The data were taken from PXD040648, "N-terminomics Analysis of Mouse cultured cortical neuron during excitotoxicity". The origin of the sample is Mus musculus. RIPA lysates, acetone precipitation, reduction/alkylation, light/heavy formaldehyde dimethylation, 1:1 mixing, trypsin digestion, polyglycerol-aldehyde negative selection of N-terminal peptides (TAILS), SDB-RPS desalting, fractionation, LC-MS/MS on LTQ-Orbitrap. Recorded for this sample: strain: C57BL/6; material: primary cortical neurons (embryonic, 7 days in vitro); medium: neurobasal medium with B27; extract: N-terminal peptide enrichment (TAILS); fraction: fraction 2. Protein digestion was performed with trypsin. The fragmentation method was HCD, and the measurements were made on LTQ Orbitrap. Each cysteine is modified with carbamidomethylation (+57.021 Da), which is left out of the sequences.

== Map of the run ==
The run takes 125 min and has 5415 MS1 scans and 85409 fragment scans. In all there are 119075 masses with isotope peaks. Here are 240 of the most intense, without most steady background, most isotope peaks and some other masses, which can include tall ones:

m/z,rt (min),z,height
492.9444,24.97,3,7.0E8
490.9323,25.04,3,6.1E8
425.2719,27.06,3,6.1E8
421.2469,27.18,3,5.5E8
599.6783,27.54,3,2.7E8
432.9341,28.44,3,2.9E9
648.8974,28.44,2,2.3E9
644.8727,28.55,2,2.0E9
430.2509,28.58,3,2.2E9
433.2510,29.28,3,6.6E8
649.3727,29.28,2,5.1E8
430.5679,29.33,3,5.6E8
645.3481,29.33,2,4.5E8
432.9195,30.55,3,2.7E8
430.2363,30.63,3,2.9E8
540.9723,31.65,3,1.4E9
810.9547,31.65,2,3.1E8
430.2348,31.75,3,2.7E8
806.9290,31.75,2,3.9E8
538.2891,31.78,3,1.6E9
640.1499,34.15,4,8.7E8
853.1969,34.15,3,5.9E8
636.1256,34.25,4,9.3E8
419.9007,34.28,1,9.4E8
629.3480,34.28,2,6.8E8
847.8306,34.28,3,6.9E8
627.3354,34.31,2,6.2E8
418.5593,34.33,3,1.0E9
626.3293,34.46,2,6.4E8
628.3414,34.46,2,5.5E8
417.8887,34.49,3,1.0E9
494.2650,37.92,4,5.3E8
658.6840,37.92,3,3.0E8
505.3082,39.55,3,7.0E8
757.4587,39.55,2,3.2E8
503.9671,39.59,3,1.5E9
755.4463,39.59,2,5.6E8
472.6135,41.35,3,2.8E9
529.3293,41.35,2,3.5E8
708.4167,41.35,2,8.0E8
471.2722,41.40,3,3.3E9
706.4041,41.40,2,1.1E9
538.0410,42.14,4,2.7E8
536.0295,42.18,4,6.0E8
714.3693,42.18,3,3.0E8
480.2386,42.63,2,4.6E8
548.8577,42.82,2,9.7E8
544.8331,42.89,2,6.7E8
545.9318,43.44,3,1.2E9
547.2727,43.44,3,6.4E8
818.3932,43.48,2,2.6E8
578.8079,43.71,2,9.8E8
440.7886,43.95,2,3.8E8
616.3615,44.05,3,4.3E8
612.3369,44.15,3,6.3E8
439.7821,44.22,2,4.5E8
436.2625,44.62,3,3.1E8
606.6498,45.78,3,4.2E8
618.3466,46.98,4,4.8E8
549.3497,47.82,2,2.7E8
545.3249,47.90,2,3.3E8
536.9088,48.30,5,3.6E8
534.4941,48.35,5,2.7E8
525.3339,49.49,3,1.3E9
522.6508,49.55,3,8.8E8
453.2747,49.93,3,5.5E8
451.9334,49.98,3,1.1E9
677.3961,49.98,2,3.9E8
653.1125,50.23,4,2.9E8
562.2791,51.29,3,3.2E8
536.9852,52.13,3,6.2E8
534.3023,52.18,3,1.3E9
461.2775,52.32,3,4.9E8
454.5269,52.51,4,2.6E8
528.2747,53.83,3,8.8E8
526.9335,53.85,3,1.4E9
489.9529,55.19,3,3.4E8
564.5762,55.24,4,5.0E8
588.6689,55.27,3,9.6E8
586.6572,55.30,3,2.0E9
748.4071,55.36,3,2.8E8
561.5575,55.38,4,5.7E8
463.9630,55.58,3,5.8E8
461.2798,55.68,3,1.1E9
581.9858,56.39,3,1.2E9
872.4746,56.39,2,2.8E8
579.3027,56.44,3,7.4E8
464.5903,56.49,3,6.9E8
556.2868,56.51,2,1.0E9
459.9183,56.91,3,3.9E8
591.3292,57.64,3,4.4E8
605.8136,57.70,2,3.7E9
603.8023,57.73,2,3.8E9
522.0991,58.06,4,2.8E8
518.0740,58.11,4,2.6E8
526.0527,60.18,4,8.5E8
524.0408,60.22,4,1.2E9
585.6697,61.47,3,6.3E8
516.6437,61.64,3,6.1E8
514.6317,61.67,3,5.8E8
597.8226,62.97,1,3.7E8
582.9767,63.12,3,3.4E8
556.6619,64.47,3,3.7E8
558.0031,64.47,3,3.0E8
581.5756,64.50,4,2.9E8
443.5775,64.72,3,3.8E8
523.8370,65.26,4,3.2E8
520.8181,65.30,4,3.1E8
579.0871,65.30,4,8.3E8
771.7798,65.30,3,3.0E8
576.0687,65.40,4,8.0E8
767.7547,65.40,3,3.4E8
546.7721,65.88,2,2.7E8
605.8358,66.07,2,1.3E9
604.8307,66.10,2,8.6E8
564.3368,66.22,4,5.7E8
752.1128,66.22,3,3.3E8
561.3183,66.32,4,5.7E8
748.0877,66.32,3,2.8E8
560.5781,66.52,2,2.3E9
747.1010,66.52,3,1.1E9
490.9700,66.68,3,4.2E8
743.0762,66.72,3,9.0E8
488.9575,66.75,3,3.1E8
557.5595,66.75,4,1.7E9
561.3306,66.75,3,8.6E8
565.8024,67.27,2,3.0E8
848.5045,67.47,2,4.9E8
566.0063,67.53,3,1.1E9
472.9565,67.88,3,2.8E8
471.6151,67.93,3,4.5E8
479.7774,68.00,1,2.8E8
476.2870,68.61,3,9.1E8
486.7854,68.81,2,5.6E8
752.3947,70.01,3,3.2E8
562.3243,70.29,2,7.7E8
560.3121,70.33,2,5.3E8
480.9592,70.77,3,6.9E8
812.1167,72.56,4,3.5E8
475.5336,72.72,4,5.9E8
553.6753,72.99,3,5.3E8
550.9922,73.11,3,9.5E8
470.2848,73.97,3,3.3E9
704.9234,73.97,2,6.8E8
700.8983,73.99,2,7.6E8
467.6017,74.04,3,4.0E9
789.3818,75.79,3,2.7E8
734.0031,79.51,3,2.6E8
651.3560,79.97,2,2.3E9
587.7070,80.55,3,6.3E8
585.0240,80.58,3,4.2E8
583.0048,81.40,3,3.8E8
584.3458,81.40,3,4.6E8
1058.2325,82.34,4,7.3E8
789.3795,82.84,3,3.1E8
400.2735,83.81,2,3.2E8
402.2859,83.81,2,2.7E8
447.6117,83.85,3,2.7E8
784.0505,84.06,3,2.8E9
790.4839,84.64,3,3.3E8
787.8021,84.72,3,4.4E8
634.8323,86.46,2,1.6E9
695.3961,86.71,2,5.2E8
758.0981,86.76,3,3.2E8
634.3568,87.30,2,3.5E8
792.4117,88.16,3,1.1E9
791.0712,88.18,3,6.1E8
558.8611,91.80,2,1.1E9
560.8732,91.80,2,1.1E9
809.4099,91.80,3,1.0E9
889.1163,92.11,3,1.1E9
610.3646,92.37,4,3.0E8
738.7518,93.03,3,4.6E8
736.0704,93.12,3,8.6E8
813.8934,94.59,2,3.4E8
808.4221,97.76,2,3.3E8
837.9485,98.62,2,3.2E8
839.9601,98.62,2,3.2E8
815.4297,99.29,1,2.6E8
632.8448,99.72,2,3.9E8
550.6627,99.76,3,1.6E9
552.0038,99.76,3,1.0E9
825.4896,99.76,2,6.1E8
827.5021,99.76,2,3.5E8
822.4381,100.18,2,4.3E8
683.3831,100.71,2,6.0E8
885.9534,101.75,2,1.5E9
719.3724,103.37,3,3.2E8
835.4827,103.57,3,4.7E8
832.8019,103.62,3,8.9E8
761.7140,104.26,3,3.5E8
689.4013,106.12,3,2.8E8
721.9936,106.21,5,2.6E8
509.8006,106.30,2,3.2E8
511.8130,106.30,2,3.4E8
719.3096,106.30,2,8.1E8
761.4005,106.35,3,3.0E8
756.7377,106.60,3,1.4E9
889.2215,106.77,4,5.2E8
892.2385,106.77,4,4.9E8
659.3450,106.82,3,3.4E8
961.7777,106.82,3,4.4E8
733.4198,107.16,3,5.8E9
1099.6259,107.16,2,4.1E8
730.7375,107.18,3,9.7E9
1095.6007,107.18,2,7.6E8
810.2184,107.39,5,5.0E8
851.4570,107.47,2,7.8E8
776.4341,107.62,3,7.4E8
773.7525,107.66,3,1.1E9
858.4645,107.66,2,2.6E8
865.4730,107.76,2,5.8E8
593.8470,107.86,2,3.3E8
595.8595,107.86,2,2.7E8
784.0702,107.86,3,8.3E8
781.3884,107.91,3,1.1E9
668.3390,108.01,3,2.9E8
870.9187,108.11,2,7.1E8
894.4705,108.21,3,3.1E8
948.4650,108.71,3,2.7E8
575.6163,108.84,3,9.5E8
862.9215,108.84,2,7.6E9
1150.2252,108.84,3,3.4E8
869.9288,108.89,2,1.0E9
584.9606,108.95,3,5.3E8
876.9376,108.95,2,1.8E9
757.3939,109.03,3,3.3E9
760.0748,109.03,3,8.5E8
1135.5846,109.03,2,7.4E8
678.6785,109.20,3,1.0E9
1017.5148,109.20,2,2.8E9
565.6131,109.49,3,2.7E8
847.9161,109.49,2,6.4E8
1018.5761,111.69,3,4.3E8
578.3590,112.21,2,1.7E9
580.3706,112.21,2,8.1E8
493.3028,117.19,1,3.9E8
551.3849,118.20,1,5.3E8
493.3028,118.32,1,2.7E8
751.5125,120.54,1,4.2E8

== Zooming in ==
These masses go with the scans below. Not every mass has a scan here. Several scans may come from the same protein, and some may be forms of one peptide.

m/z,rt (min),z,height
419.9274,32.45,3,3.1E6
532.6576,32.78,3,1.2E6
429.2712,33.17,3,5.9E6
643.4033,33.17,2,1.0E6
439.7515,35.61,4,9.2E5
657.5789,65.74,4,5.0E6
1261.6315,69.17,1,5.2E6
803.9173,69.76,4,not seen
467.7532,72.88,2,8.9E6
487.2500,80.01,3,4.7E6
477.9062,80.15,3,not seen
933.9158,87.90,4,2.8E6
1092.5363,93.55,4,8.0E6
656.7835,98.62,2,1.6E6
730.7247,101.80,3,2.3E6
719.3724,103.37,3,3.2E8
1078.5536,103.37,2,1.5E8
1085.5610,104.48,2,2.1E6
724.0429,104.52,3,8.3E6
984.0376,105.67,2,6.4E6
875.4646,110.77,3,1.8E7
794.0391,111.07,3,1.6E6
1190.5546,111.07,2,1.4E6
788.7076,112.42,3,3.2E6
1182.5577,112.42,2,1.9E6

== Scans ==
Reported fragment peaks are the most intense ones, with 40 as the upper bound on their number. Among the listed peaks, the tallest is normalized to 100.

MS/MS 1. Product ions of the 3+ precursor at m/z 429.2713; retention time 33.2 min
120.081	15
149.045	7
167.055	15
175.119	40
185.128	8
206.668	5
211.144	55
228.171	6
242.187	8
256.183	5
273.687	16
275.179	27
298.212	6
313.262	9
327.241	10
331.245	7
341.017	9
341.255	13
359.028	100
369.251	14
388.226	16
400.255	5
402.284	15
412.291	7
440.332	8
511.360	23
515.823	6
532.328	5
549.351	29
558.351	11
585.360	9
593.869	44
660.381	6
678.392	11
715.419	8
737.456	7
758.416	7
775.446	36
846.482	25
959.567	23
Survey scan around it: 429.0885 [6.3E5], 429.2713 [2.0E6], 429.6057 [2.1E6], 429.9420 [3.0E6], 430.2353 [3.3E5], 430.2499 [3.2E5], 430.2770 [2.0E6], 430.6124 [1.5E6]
Plausible peptides:
#1 [+28.0313]-AAK[+28.0313]LAPEFAK[+28.0313]R (prob. 0.90)
Annotation: [(120.081, "immonium F"), (175.119, "y1+"), (185.128, "LA internal"), (228.171, "AK[+28.0313] internal"), (256.183, "b5++"), (275.179, "y4++"), (327.241, "b3+"), (331.245, "y2+"), (341.255, "AK[+28.0313]L internal"), (388.226, "y6++"), (402.284, "y3+"), (412.291, "AK[+28.0313]LA internal"), (511.360, "b5+"), (532.328, "y4-NH3+"), (549.351, "y4+"), (558.351, "y9++"), (585.360, "y10-NH3++"), (593.869, "y10++"), (660.381, "y5-H2O+"), (678.392, "y5+"), (737.456, "b7+"), (758.416, "y6-NH3+"), (775.446, "y6+"), (846.482, "y7+"), (959.567, "y8+")]

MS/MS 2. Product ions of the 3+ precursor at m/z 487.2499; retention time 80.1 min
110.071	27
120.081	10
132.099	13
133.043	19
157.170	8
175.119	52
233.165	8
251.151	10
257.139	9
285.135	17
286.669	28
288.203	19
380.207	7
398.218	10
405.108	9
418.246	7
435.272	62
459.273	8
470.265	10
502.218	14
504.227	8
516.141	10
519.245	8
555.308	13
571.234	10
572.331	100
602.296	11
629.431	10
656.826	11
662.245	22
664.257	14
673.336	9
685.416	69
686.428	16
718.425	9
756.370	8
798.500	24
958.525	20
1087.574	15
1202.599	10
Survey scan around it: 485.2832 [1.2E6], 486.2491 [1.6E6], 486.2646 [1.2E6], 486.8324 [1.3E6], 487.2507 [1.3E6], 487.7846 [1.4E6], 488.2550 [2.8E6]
Plausible peptides:
#1 [+28.0313]-TQDECILHFLR (prob. 0.90)
Annotation: [(110.071, "immonium H"), (120.081, "immonium F"), (133.043, "immonium C(cam)"), (175.119, "y1+"), (251.151, "LH internal"), (257.139, "HF-CO internal"), (285.135, "HF internal"), (286.669, "y4++"), (288.203, "y2+"), (398.218, "LHF internal"), (405.108, "DEC internal"), (418.246, "y3-NH3+"), (435.272, "y3+"), (502.218, "b4+"), (555.308, "y4-NH3+"), (572.331, "y4+"), (656.826, "y10-H2O++"), (662.245, "b5+"), (685.416, "y5+"), (798.500, "y6+"), (958.525, "y7+"), (1087.574, "y8+"), (1202.599, "y9+")]

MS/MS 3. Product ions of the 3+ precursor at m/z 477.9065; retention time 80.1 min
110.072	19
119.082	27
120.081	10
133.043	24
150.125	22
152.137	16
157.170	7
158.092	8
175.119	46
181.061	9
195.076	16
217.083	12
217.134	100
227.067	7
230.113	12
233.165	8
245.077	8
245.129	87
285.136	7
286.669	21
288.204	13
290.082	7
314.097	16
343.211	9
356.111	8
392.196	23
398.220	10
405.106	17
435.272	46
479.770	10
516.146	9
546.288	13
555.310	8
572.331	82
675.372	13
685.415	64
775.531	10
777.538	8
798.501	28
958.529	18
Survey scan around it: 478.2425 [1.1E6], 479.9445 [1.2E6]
Relative to scan 2, this peptide measures about 28.03 Da lighter. The peaks in common include scan 2's y1+, y2+, y3+, y4+, y4++, y5+, y6+ and y7+.
Plausible peptides:
#1 TQDECILHFLR (prob. 0.99)
Annotation: [(110.072, "immonium H"), (120.081, "immonium F"), (133.043, "immonium C(cam)"), (158.092, "y1-NH3+"), (175.119, "y1+"), (217.083, "DE-CO internal"), (227.067, "DE-H2O internal"), (230.113, "b2+"), (245.077, "DE internal"), (285.136, "HF internal"), (286.669, "y4++"), (288.204, "y2+"), (290.082, "EC internal"), (343.211, "y5++"), (398.220, "LHF internal"), (405.106, "DEC internal"), (435.272, "y3+"), (479.770, "y7++"), (555.310, "y4-NH3+"), (572.331, "y4+"), (685.415, "y5+"), (798.501, "y6+"), (958.529, "y7+")]

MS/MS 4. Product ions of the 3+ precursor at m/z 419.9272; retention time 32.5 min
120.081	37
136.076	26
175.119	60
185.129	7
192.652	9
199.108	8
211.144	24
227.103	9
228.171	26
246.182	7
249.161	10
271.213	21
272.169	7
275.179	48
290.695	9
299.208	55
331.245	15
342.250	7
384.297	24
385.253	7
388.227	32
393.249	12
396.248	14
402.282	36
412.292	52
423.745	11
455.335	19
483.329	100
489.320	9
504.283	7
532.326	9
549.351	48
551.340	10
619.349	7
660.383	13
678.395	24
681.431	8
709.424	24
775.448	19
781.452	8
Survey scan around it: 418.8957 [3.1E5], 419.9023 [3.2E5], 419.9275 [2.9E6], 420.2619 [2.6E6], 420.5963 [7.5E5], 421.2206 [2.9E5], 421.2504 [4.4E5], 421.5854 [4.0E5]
Relative to scan 1, the neutral mass is about 28.03 Da lighter. Shared peaks include scan 1's y1+, y2+, y3+, y4+, y4++, y5+, y6+ and y6++. Moved by the same mass: scan 1's b3+ to 299.208, b5+ to 483.329, b7+ to 709.424.
Plausible peptides:
#1 AAK[+28.0313]LAPEFAK[+28.0313]R (prob. 0.80)
#2 AK[+28.0313]ALAPEFAK[+28.0313]R (prob. 0.10)
Annotation (first sequence): [(120.081, "immonium F"), (175.119, "y1+"), (185.129, "LA internal"), (199.108, "PE-CO internal"), (227.103, "PE internal"), (228.171, "AK[+28.0313] internal"), (271.213, "a3+"), (275.179, "y4++"), (290.695, "b6++"), (299.208, "b3+"), (331.245, "y2+"), (384.297, "a4+"), (385.253, "y3-NH3+"), (388.227, "y6++"), (396.248, "y10+++"), (402.282, "y3+"), (412.292, "b4+"), (423.745, "y7++"), (455.335, "a5+"), (483.329, "b5+"), (504.283, "EFAK[+28.0313] internal"), (532.326, "y4-NH3+"), (549.351, "y4+"), (660.383, "y5-H2O+"), (678.395, "y5+"), (681.431, "a7+"), (709.424, "b7+"), (775.448, "y6+")]

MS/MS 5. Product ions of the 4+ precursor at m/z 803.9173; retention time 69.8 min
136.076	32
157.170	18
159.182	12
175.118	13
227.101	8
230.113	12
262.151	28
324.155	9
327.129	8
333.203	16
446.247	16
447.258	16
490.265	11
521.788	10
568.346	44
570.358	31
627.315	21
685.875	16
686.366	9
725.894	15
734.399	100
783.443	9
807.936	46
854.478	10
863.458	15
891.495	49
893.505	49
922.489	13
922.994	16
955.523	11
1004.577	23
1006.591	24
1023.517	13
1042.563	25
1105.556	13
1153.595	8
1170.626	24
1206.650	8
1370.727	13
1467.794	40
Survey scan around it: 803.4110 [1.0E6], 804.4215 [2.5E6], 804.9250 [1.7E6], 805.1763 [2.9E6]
Plausible peptides:
#1 [+28.0313]-K[+28.0313]TPQGPPEIYSDTQFPSLQSTAK[+28.0313]HVESR (prob. 0.90)
Annotation: [(136.076, "immonium Y"), (157.170, "a1+"), (175.118, "y1+"), (227.101, "PE internal"), (230.113, "TQ internal"), (262.151, "y2+"), (324.155, "PPE internal"), (333.203, "b6++"), (446.247, "b8++"), (490.265, "y4+"), (521.788, "y9++"), (568.346, "b5+"), (627.315, "y5+"), (685.875, "y12++"), (725.894, "y13-NH3++"), (734.399, "y13++"), (783.443, "y6+"), (807.936, "y14++"), (854.478, "y7+"), (863.458, "y15-NH3++"), (891.495, "b8+"), (922.489, "y16++"), (922.994, "y16++ isotope"), (955.523, "y8+"), (1004.577, "b9+"), (1023.517, "y18++"), (1042.563, "y9+"), (1153.595, "y10-NH3+"), (1170.626, "y10+"), (1370.727, "y12+"), (1467.794, "y13+")]

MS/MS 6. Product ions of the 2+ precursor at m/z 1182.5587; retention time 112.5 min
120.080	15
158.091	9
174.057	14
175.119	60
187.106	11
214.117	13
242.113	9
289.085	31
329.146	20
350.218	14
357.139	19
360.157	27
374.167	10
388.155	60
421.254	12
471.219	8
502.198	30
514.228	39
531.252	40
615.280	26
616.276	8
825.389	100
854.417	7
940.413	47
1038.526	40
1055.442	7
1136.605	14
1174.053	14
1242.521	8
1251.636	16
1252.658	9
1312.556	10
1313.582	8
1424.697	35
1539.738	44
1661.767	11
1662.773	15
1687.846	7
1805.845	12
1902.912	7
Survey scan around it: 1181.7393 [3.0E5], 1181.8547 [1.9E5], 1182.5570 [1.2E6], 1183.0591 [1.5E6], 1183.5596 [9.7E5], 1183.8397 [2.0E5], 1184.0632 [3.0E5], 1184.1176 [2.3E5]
Plausible peptides:
#1 [+42.0106]-MDVNLAPLRAWDDFFPGSDR (prob. 0.99)
Annotation: [(120.080, "immonium F"), (158.091, "y1-NH3+"), (174.057, "b1+"), (175.119, "y1+"), (214.117, "VN internal"), (242.113, "PGS internal"), (289.085, "b2+"), (329.146, "DVN internal"), (357.139, "PGSD internal"), (360.157, "a3+"), (388.155, "b3+"), (502.198, "b4+"), (514.228, "y5-NH3+"), (531.252, "y5+"), (615.280, "b5+"), (825.389, "y7+"), (940.413, "y8+"), (1038.526, "y18++"), (1055.442, "y9+"), (1174.053, "p-NH3++"), (1312.556, "y11+"), (1424.697, "b12+"), (1539.738, "b13+"), (1661.767, "y14-NH3+"), (1662.773, "y14-NH3+ isotope")]

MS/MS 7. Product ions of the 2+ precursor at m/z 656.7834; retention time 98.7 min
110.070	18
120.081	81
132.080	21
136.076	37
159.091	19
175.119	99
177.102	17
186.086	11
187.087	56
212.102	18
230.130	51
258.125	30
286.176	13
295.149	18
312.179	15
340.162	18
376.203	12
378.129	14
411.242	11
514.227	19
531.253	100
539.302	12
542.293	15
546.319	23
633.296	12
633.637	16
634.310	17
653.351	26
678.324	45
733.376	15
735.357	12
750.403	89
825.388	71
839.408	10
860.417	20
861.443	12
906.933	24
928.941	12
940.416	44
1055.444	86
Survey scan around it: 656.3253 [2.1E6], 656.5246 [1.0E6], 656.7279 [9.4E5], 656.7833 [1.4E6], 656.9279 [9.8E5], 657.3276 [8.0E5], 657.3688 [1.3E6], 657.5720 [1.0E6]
Relative to scan 6, the neutral mass is about 1051.55 Da lighter. Shared peaks include that scan's y1+, y5+, y7+, y8+ and y9+.
Plausible peptides:
#1 AWDDFFPGSDR (prob. 0.99)
Annotation: [(120.081, "immonium F"), (159.091, "immonium W"), (175.119, "y1+"), (230.130, "a2+"), (258.125, "b2+"), (378.129, "DDF internal"), (514.227, "y5-NH3+"), (531.253, "y5+"), (678.324, "y6+"), (825.388, "y7+"), (940.416, "y8+"), (1055.444, "y9+")]

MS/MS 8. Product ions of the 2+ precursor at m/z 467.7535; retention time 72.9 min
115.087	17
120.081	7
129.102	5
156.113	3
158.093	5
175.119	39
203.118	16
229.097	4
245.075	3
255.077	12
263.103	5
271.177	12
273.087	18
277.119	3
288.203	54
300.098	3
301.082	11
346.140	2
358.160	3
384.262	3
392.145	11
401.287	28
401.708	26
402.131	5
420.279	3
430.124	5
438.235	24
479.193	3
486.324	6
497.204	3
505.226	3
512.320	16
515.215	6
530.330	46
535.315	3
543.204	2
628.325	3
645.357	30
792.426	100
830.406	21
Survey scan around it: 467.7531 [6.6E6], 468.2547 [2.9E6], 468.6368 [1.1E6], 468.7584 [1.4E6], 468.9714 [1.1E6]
Plausible peptides:
#1 [+28.0313]-NFDEILR (prob. 0.90)
Annotation: [(115.087, "a1+"), (120.081, "immonium F"), (158.093, "y1-NH3+"), (175.119, "y1+"), (245.075, "DE internal"), (263.103, "FD internal"), (271.177, "y2-NH3+"), (288.203, "y2+"), (358.160, "DEI internal"), (384.262, "y3-NH3+"), (392.145, "FDE internal"), (401.287, "y3+"), (505.226, "FDEI internal"), (512.320, "y4-H2O+"), (530.330, "y4+"), (628.325, "y5-NH3+"), (645.357, "y5+"), (792.426, "y6+")]

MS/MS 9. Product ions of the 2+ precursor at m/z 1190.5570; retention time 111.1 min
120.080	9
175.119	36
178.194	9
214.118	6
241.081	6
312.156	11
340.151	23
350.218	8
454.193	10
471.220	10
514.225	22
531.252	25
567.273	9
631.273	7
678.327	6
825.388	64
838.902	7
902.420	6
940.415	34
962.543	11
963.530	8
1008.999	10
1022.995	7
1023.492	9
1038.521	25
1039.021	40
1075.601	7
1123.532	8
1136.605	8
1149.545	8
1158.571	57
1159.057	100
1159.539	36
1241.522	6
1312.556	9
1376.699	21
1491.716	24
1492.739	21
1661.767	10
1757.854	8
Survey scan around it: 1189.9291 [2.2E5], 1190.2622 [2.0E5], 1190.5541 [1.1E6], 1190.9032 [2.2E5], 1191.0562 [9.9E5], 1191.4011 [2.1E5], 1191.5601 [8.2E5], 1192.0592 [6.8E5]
Compared with scan 6, the neutral mass is about 16.00 Da heavier. Recurring here: that scan's y1+, y5+, y7+, y8+, y11+ and y18++. Shifted by that mass: that scan's b5+ to 631.273.
Plausible peptides:
#1 [+42.0106]-M[+15.9949]DVNLAPLRAWDDFFPGSDR (prob. 0.90)
Annotation: [(120.080, "immonium F"), (175.119, "y1+"), (241.081, "b2-CH4SO+"), (340.151, "b3-CH4SO+"), (454.193, "b4-CH4SO+"), (514.225, "y5-NH3+"), (531.252, "y5+"), (567.273, "b5-CH4SO+"), (631.273, "b5+"), (678.327, "y6+"), (825.388, "y7+"), (940.415, "y8+"), (1038.521, "y18++"), (1039.021, "y18++ isotope"), (1241.522, "y10+"), (1312.556, "y11+"), (1376.699, "b12-CH4SO+"), (1491.716, "b13-CH4SO+"), (1661.767, "y14-NH3+")]

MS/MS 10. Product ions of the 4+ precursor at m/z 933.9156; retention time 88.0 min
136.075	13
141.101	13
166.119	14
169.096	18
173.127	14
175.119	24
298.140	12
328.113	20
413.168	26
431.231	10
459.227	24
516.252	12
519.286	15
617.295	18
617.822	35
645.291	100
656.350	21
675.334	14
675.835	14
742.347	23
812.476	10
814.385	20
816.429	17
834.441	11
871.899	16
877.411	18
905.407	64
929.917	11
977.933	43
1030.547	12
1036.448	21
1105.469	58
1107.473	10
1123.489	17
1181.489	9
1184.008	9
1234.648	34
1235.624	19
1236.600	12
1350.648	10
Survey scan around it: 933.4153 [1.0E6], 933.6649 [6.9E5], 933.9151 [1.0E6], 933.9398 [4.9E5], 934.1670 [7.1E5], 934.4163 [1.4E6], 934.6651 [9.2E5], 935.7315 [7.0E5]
Plausible peptides:
#1 [+28.0313]-M[+15.9949]EK[+28.0313]GEPYMSIQPAEDPDDYDDGFSMK[+28.0313]HTATAR (prob. 0.30)
#2 [+28.0313]-MEK[+28.0313]GEPYM[+15.9949]SIQPAEDPDDYDDGFSMK[+28.0313]HTATAR (prob. 0.10)
Annotation (first sequence): [(136.075, "immonium Y"), (175.119, "y1+"), (298.140, "PAE internal"), (328.113, "DPD internal"), (413.168, "PAED internal"), (519.286, "y5+"), (617.822, "y11++"), (656.350, "y6+"), (675.334, "y12++"), (675.835, "y12++ isotope"), (812.476, "y7+"), (814.385, "y14++"), (871.899, "y15++"), (929.917, "b16-NH3++"), (977.933, "y17++"), (1030.547, "y9+"), (1107.473, "b9-H2O+"), (1184.008, "y21++"), (1234.648, "y11+")]

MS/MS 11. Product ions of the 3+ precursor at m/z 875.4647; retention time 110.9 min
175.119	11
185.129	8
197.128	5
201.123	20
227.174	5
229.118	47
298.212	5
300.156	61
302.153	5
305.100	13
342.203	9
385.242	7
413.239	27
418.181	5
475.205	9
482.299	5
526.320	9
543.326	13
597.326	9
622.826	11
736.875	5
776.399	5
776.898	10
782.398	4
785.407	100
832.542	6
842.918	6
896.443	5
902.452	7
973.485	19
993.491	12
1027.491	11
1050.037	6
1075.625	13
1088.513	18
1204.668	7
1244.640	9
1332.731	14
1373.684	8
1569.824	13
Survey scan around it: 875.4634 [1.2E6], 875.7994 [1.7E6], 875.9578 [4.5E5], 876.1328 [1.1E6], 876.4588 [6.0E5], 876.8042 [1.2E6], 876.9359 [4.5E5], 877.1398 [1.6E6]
Plausible peptides:
#1 DLAILLGMLDPVEK[+28.0313]DANNMPVTAR (prob. 0.90)
Annotation: [(175.119, "y1+"), (185.129, "LA internal"), (197.128, "PV internal"), (201.123, "a2+"), (227.174, "IL internal"), (229.118, "b2+"), (298.212, "LAI internal"), (300.156, "b3+"), (302.153, "LGM internal"), (385.242, "a4+"), (413.239, "b4+"), (482.299, "PVEK[+28.0313] internal"), (526.320, "b5+"), (543.326, "y5+"), (597.326, "PVEK[+28.0313]D internal"), (622.826, "y11++"), (736.875, "y13++"), (776.399, "y14-H2O++"), (776.898, "y14-NH3++"), (785.407, "y14++"), (842.918, "y15++"), (902.452, "y8+"), (973.485, "y9+"), (993.491, "y18++"), (1050.037, "y19++"), (1088.513, "y10+"), (1244.640, "y11+"), (1373.684, "y12+"), (1569.824, "y14+")]

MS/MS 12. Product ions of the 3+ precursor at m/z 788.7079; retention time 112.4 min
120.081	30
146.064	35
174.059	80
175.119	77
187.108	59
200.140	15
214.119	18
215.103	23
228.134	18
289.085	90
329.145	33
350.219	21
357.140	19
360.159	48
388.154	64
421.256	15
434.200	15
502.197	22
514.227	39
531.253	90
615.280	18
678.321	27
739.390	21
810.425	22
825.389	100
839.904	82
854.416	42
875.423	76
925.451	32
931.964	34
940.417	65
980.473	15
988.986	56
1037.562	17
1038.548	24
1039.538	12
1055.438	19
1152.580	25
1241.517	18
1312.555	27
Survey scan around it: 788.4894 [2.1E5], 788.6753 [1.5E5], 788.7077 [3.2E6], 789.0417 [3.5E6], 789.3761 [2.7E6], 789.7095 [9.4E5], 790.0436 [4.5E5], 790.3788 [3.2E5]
The same neutral mass as scan 6, in a different charge state and at about the same time. The peaks in common include scan 6's b4+, b5+, y1+, y5+, y7+, y8+, y9+ and y11+.
Plausible peptides:
#1 [+42.0106]-MDVNLAPLRAWDDFFPGSDR (prob. 0.99)
Annotation: [(120.081, "immonium F"), (146.064, "a1+"), (174.059, "b1+"), (175.119, "y1+"), (187.108, "DV-CO internal"), (200.140, "NL-CO internal"), (214.119, "VN internal"), (215.103, "DV internal"), (228.134, "NL internal"), (289.085, "b2+"), (329.145, "DVN internal"), (357.140, "PGSD internal"), (360.159, "a3+"), (388.154, "b3+"), (434.200, "y4+"), (502.197, "b4+"), (514.227, "y5-NH3+"), (531.253, "y5+"), (615.280, "b5+"), (678.321, "y6+"), (739.390, "PLRAWD internal"), (825.389, "y7+"), (839.904, "y14++"), (875.423, "y15++"), (931.964, "y16++"), (940.417, "y8+"), (980.473, "y17-NH3++"), (988.986, "y17++"), (1055.438, "y9+"), (1241.517, "y10+"), (1312.555, "y11+")]

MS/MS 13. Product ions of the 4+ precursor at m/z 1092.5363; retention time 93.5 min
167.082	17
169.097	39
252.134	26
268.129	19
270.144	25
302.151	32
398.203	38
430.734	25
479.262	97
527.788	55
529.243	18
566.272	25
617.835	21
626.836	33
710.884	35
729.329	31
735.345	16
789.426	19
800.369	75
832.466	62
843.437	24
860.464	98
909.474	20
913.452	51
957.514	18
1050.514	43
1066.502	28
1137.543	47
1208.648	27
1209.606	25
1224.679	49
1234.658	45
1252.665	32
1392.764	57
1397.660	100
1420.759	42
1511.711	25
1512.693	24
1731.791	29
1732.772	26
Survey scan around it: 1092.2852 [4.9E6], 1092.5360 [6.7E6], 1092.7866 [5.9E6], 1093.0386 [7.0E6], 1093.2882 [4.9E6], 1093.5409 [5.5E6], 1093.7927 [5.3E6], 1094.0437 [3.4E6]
Plausible peptides:
#1 SK[+28.0313]R[+28.0313]PSYAPPPTPAPATQM[+15.9949]PSTPGFVGYNPYSHLAYNNYR (prob. 0.30)
Annotation: [(252.134, "TPA-H2O internal"), (270.144, "TPA internal"), (302.151, "PGF internal"), (398.203, "PATQ internal"), (566.272, "y4+"), (729.329, "y5+"), (800.369, "y6+"), (913.452, "y7+"), (1050.514, "y8+"), (1066.502, "y18++"), (1137.543, "y9+"), (1397.660, "y11+"), (1511.711, "y12+"), (1731.791, "y14+")]

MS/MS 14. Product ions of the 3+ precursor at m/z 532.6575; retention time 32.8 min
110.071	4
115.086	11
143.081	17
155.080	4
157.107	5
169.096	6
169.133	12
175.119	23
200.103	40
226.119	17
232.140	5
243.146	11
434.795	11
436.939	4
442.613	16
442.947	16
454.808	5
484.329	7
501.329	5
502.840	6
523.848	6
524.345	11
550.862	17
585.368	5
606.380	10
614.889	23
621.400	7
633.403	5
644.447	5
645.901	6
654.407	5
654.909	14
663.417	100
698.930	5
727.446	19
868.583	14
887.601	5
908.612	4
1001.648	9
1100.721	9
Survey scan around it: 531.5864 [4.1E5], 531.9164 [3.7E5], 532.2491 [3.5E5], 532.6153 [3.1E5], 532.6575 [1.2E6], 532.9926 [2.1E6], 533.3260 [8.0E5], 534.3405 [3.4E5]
Plausible peptides:
#1 AAGAPQVNSK[+28.0313]LVTK[+28.0313]R (prob. 0.85)
Annotation: [(115.086, "a2+"), (143.081, "b2+"), (157.107, "y1-H2O+"), (169.096, "AP internal"), (175.119, "y1+"), (200.103, "b3+"), (226.119, "PQ internal"), (501.329, "y8++"), (550.862, "y9++"), (606.380, "y10-NH3++"), (614.889, "y10++"), (644.447, "y5+"), (654.407, "y11-H2O++"), (654.909, "y11-NH3++"), (663.417, "y11++"), (698.930, "y12++"), (727.446, "y13++"), (887.601, "y7+"), (1001.648, "y8+"), (1100.721, "y9+")]

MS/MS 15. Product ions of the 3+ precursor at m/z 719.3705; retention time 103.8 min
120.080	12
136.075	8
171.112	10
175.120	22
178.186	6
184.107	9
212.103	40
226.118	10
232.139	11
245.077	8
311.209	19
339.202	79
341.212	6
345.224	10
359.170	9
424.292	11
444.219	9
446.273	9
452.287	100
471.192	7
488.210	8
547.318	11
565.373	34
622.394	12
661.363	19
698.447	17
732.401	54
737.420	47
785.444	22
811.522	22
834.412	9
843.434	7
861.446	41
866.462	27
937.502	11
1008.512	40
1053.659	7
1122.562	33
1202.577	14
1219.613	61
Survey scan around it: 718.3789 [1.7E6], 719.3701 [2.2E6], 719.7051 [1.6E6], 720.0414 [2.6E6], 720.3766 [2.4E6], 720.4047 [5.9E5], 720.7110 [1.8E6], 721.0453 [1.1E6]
Plausible peptides: no peptide assigned

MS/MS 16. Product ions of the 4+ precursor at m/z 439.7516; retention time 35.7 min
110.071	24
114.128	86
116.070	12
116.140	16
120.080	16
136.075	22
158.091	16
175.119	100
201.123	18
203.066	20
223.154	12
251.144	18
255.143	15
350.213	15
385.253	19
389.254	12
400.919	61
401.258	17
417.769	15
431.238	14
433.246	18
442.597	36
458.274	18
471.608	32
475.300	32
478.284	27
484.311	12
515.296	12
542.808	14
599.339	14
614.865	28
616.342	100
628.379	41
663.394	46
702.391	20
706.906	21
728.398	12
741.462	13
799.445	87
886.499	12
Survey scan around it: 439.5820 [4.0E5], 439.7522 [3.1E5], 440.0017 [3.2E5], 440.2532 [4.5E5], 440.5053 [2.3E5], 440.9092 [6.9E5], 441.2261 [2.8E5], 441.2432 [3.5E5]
Plausible peptides:
#1 [+28.0313]-LSDSPSVK[+28.0313]K[+28.0313]ESELPR (prob. 0.40)
Annotation: [(114.128, "a1+"), (158.091, "y1-NH3+"), (175.119, "y1+"), (255.143, "y2-NH3+"), (385.253, "y3+"), (442.597, "y11+++"), (471.608, "y12+++"), (614.865, "y10++"), (663.394, "y11++"), (706.906, "y12++"), (886.499, "y7+")]

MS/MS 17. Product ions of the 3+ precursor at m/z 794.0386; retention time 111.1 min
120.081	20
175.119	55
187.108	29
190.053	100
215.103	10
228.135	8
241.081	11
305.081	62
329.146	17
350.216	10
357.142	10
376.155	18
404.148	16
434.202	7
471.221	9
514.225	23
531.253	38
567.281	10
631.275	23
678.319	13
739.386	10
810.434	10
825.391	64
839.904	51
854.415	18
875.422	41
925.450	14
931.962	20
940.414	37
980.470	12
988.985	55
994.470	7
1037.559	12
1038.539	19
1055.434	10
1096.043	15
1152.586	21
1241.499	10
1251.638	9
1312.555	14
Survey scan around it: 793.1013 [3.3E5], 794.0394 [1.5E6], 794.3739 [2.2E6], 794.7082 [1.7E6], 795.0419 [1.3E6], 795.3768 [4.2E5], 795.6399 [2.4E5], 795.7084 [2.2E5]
The same neutral mass as scan 9, in a different charge state and at about the same time. Shared peaks include scan 9's b5+, y1+, y5+, y6+, y7+, y8+ and y11+.
Plausible peptides:
#1 [+42.0106]-M[+15.9949]DVNLAPLRAWDDFFPGSDR (prob. 0.99)
Annotation: [(120.081, "immonium F"), (175.119, "y1+"), (187.108, "DV-CO internal"), (190.053, "b1+"), (215.103, "DV internal"), (228.135, "NL internal"), (241.081, "b2-CH4SO+"), (305.081, "b2+"), (329.146, "DVN internal"), (357.142, "PGSD internal"), (376.155, "a3+"), (404.148, "b3+"), (434.202, "y4+"), (514.225, "y5-NH3+"), (531.253, "y5+"), (567.281, "b5-CH4SO+"), (631.275, "b5+"), (678.319, "y6+"), (739.386, "PLRAWD internal"), (825.391, "y7+"), (839.904, "y14++"), (875.422, "y15++"), (931.962, "y16++"), (940.414, "y8+"), (980.470, "y17-NH3++"), (988.985, "y17++"), (1055.434, "y9+"), (1096.043, "y19++"), (1312.555, "y11+")]

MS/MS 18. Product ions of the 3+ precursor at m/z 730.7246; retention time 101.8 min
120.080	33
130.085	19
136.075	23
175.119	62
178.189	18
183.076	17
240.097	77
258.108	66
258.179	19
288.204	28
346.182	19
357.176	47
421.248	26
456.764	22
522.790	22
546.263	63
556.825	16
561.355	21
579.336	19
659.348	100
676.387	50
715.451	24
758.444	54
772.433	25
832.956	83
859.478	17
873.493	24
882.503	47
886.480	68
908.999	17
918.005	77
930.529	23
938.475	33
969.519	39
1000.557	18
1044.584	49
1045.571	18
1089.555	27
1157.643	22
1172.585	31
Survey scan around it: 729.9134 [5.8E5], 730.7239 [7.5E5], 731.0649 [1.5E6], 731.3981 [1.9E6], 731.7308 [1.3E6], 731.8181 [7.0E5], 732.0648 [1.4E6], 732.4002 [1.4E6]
Plausible peptides:
#1 [+28.0313]-EK[+28.0313]FSPLTANLM[+15.9949]NLLAENGR (prob. 0.90)
Annotation: [(120.080, "immonium F"), (130.085, "a1+"), (175.119, "y1+"), (346.182, "y3+"), (421.248, "b7-H2O++"), (456.764, "b8-H2O++"), (522.790, "b9++"), (546.263, "y5+"), (579.336, "b10++"), (659.348, "y6+"), (758.444, "b6+"), (772.433, "y7+"), (859.478, "b7+"), (886.480, "y8+"), (930.529, "b8+"), (1044.584, "b9+"), (1157.643, "b10+")]

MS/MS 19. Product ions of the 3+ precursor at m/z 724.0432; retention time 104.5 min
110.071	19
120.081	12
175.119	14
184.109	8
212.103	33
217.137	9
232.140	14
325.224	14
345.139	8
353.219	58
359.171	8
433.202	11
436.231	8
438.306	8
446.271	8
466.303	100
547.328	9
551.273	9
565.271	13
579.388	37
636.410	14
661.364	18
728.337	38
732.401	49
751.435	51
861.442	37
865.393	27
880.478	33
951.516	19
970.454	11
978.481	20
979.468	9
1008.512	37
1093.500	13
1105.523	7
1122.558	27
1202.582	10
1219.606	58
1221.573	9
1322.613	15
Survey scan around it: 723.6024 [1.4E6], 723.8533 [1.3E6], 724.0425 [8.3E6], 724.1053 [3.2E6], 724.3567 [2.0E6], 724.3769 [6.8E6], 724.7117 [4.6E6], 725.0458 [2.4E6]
Plausible peptides:
#1 [+28.0313]-PGGLLLGDEAPNFEANTTIGR (prob. 0.90)
Annotation: [(120.081, "immonium F"), (175.119, "y1+"), (184.109, "PN-CO internal"), (212.103, "PN internal"), (232.140, "y2+"), (325.224, "a4+"), (353.219, "b4+"), (359.171, "PNF internal"), (438.306, "a5+"), (446.271, "y4+"), (466.303, "b5+"), (579.388, "b6+"), (636.410, "b7+"), (661.364, "y6+"), (732.401, "y7+"), (751.435, "b8+"), (861.442, "y8+"), (880.478, "b9+"), (951.516, "b10+"), (1008.512, "y9+"), (1105.523, "y10-NH3+"), (1122.558, "y10+"), (1202.582, "y11-NH3+"), (1219.606, "y11+")]

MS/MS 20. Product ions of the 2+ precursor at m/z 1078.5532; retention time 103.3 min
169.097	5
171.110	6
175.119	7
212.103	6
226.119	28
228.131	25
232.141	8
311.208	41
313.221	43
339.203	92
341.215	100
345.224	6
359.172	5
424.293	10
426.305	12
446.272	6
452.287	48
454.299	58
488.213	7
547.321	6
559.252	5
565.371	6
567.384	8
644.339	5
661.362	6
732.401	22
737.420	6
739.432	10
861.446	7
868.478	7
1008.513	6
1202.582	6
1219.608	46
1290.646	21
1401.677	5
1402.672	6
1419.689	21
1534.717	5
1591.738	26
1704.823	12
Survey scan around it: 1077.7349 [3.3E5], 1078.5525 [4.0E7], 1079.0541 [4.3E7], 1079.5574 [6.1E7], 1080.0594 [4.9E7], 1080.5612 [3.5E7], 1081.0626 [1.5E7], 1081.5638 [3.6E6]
Plausible peptides: unknown

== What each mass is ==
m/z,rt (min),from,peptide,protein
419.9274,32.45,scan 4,AAK[+28.0313]LAPEFAK[+28.0313]R (uncertain),"Prdx6, if the peptide is right"
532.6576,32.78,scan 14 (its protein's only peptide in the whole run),AAGAPQVNSK[+28.0313]LVTK[+28.0313]R,Ppp1r9b (rests on one peptide)
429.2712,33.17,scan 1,[+28.0313]-AAK[+28.0313]LAPEFAK[+28.0313]R,Prdx6
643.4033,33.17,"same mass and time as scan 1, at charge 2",[+28.0313]-AAK[+28.0313]LAPEFAK[+28.0313]R,Prdx6
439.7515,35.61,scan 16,[+28.0313]-LSDSPSVK[+28.0313]K[+28.0313]ESELPR (only a guess),"Poldip3, if the peptide is right"
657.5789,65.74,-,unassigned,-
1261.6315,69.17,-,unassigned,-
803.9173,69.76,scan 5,[+28.0313]-K[+28.0313]TPQGPPEIYSDTQFPSLQSTAK[+28.0313]HVESR,Cdv3
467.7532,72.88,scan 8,[+28.0313]-NFDEILR,Prdx6
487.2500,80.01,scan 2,[+28.0313]-TQDECILHFLR,Smarcc1 (or a close relative)
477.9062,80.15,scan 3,TQDECILHFLR,Smarcc1 (or a close relative)
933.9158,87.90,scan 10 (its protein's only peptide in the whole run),[+28.0313]-M[+15.9949]EK[+28.0313]GEPYMSIQPAEDPDDYDDGFSMK[+28.0313]HTATAR (only a guess),"Smarce1, if the peptide is right (rests on one peptide)"
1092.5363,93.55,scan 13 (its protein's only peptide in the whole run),SK[+28.0313]R[+28.0313]PSYAPPPTPAPATQM[+15.9949]PSTPGFVGYNPYSHLAYNNYR (only a guess),"Smarce1, if the peptide is right (rests on one peptide)"
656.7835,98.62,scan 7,AWDDFFPGSDR,Arl6ip5
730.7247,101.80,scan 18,[+28.0313]-EK[+28.0313]FSPLTANLM[+15.9949]NLLAENGR,Atp5po
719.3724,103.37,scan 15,unassigned,-
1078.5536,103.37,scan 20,unassigned,-
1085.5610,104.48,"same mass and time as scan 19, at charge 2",[+28.0313]-PGGLLLGDEAPNFEANTTIGR,Prdx6
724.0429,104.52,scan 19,[+28.0313]-PGGLLLGDEAPNFEANTTIGR,Prdx6
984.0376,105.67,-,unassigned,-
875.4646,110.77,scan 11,DLAILLGMLDPVEK[+28.0313]DANNMPVTAR,a variant or close relative of Prdx6
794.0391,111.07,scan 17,[+42.0106]-M[+15.9949]DVNLAPLRAWDDFFPGSDR,Arl6ip5
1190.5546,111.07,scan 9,[+42.0106]-M[+15.9949]DVNLAPLRAWDDFFPGSDR,Arl6ip5
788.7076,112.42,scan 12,[+42.0106]-MDVNLAPLRAWDDFFPGSDR,Arl6ip5
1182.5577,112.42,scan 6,[+42.0106]-MDVNLAPLRAWDDFFPGSDR,Arl6ip5

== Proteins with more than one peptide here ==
- Scans 1, 8, 11 and 19: 4 peptides of Peroxiredoxin-6 (Prdx6, O08709) or of its close relatives. Scan 4 may belong here too.
- Scans 6, 7, 9, 12 and 17: 2 peptides of PRA1 family protein 3 (Arl6ip5, Q8R5J9). These scans cover residues 1-20 of its 188 residues.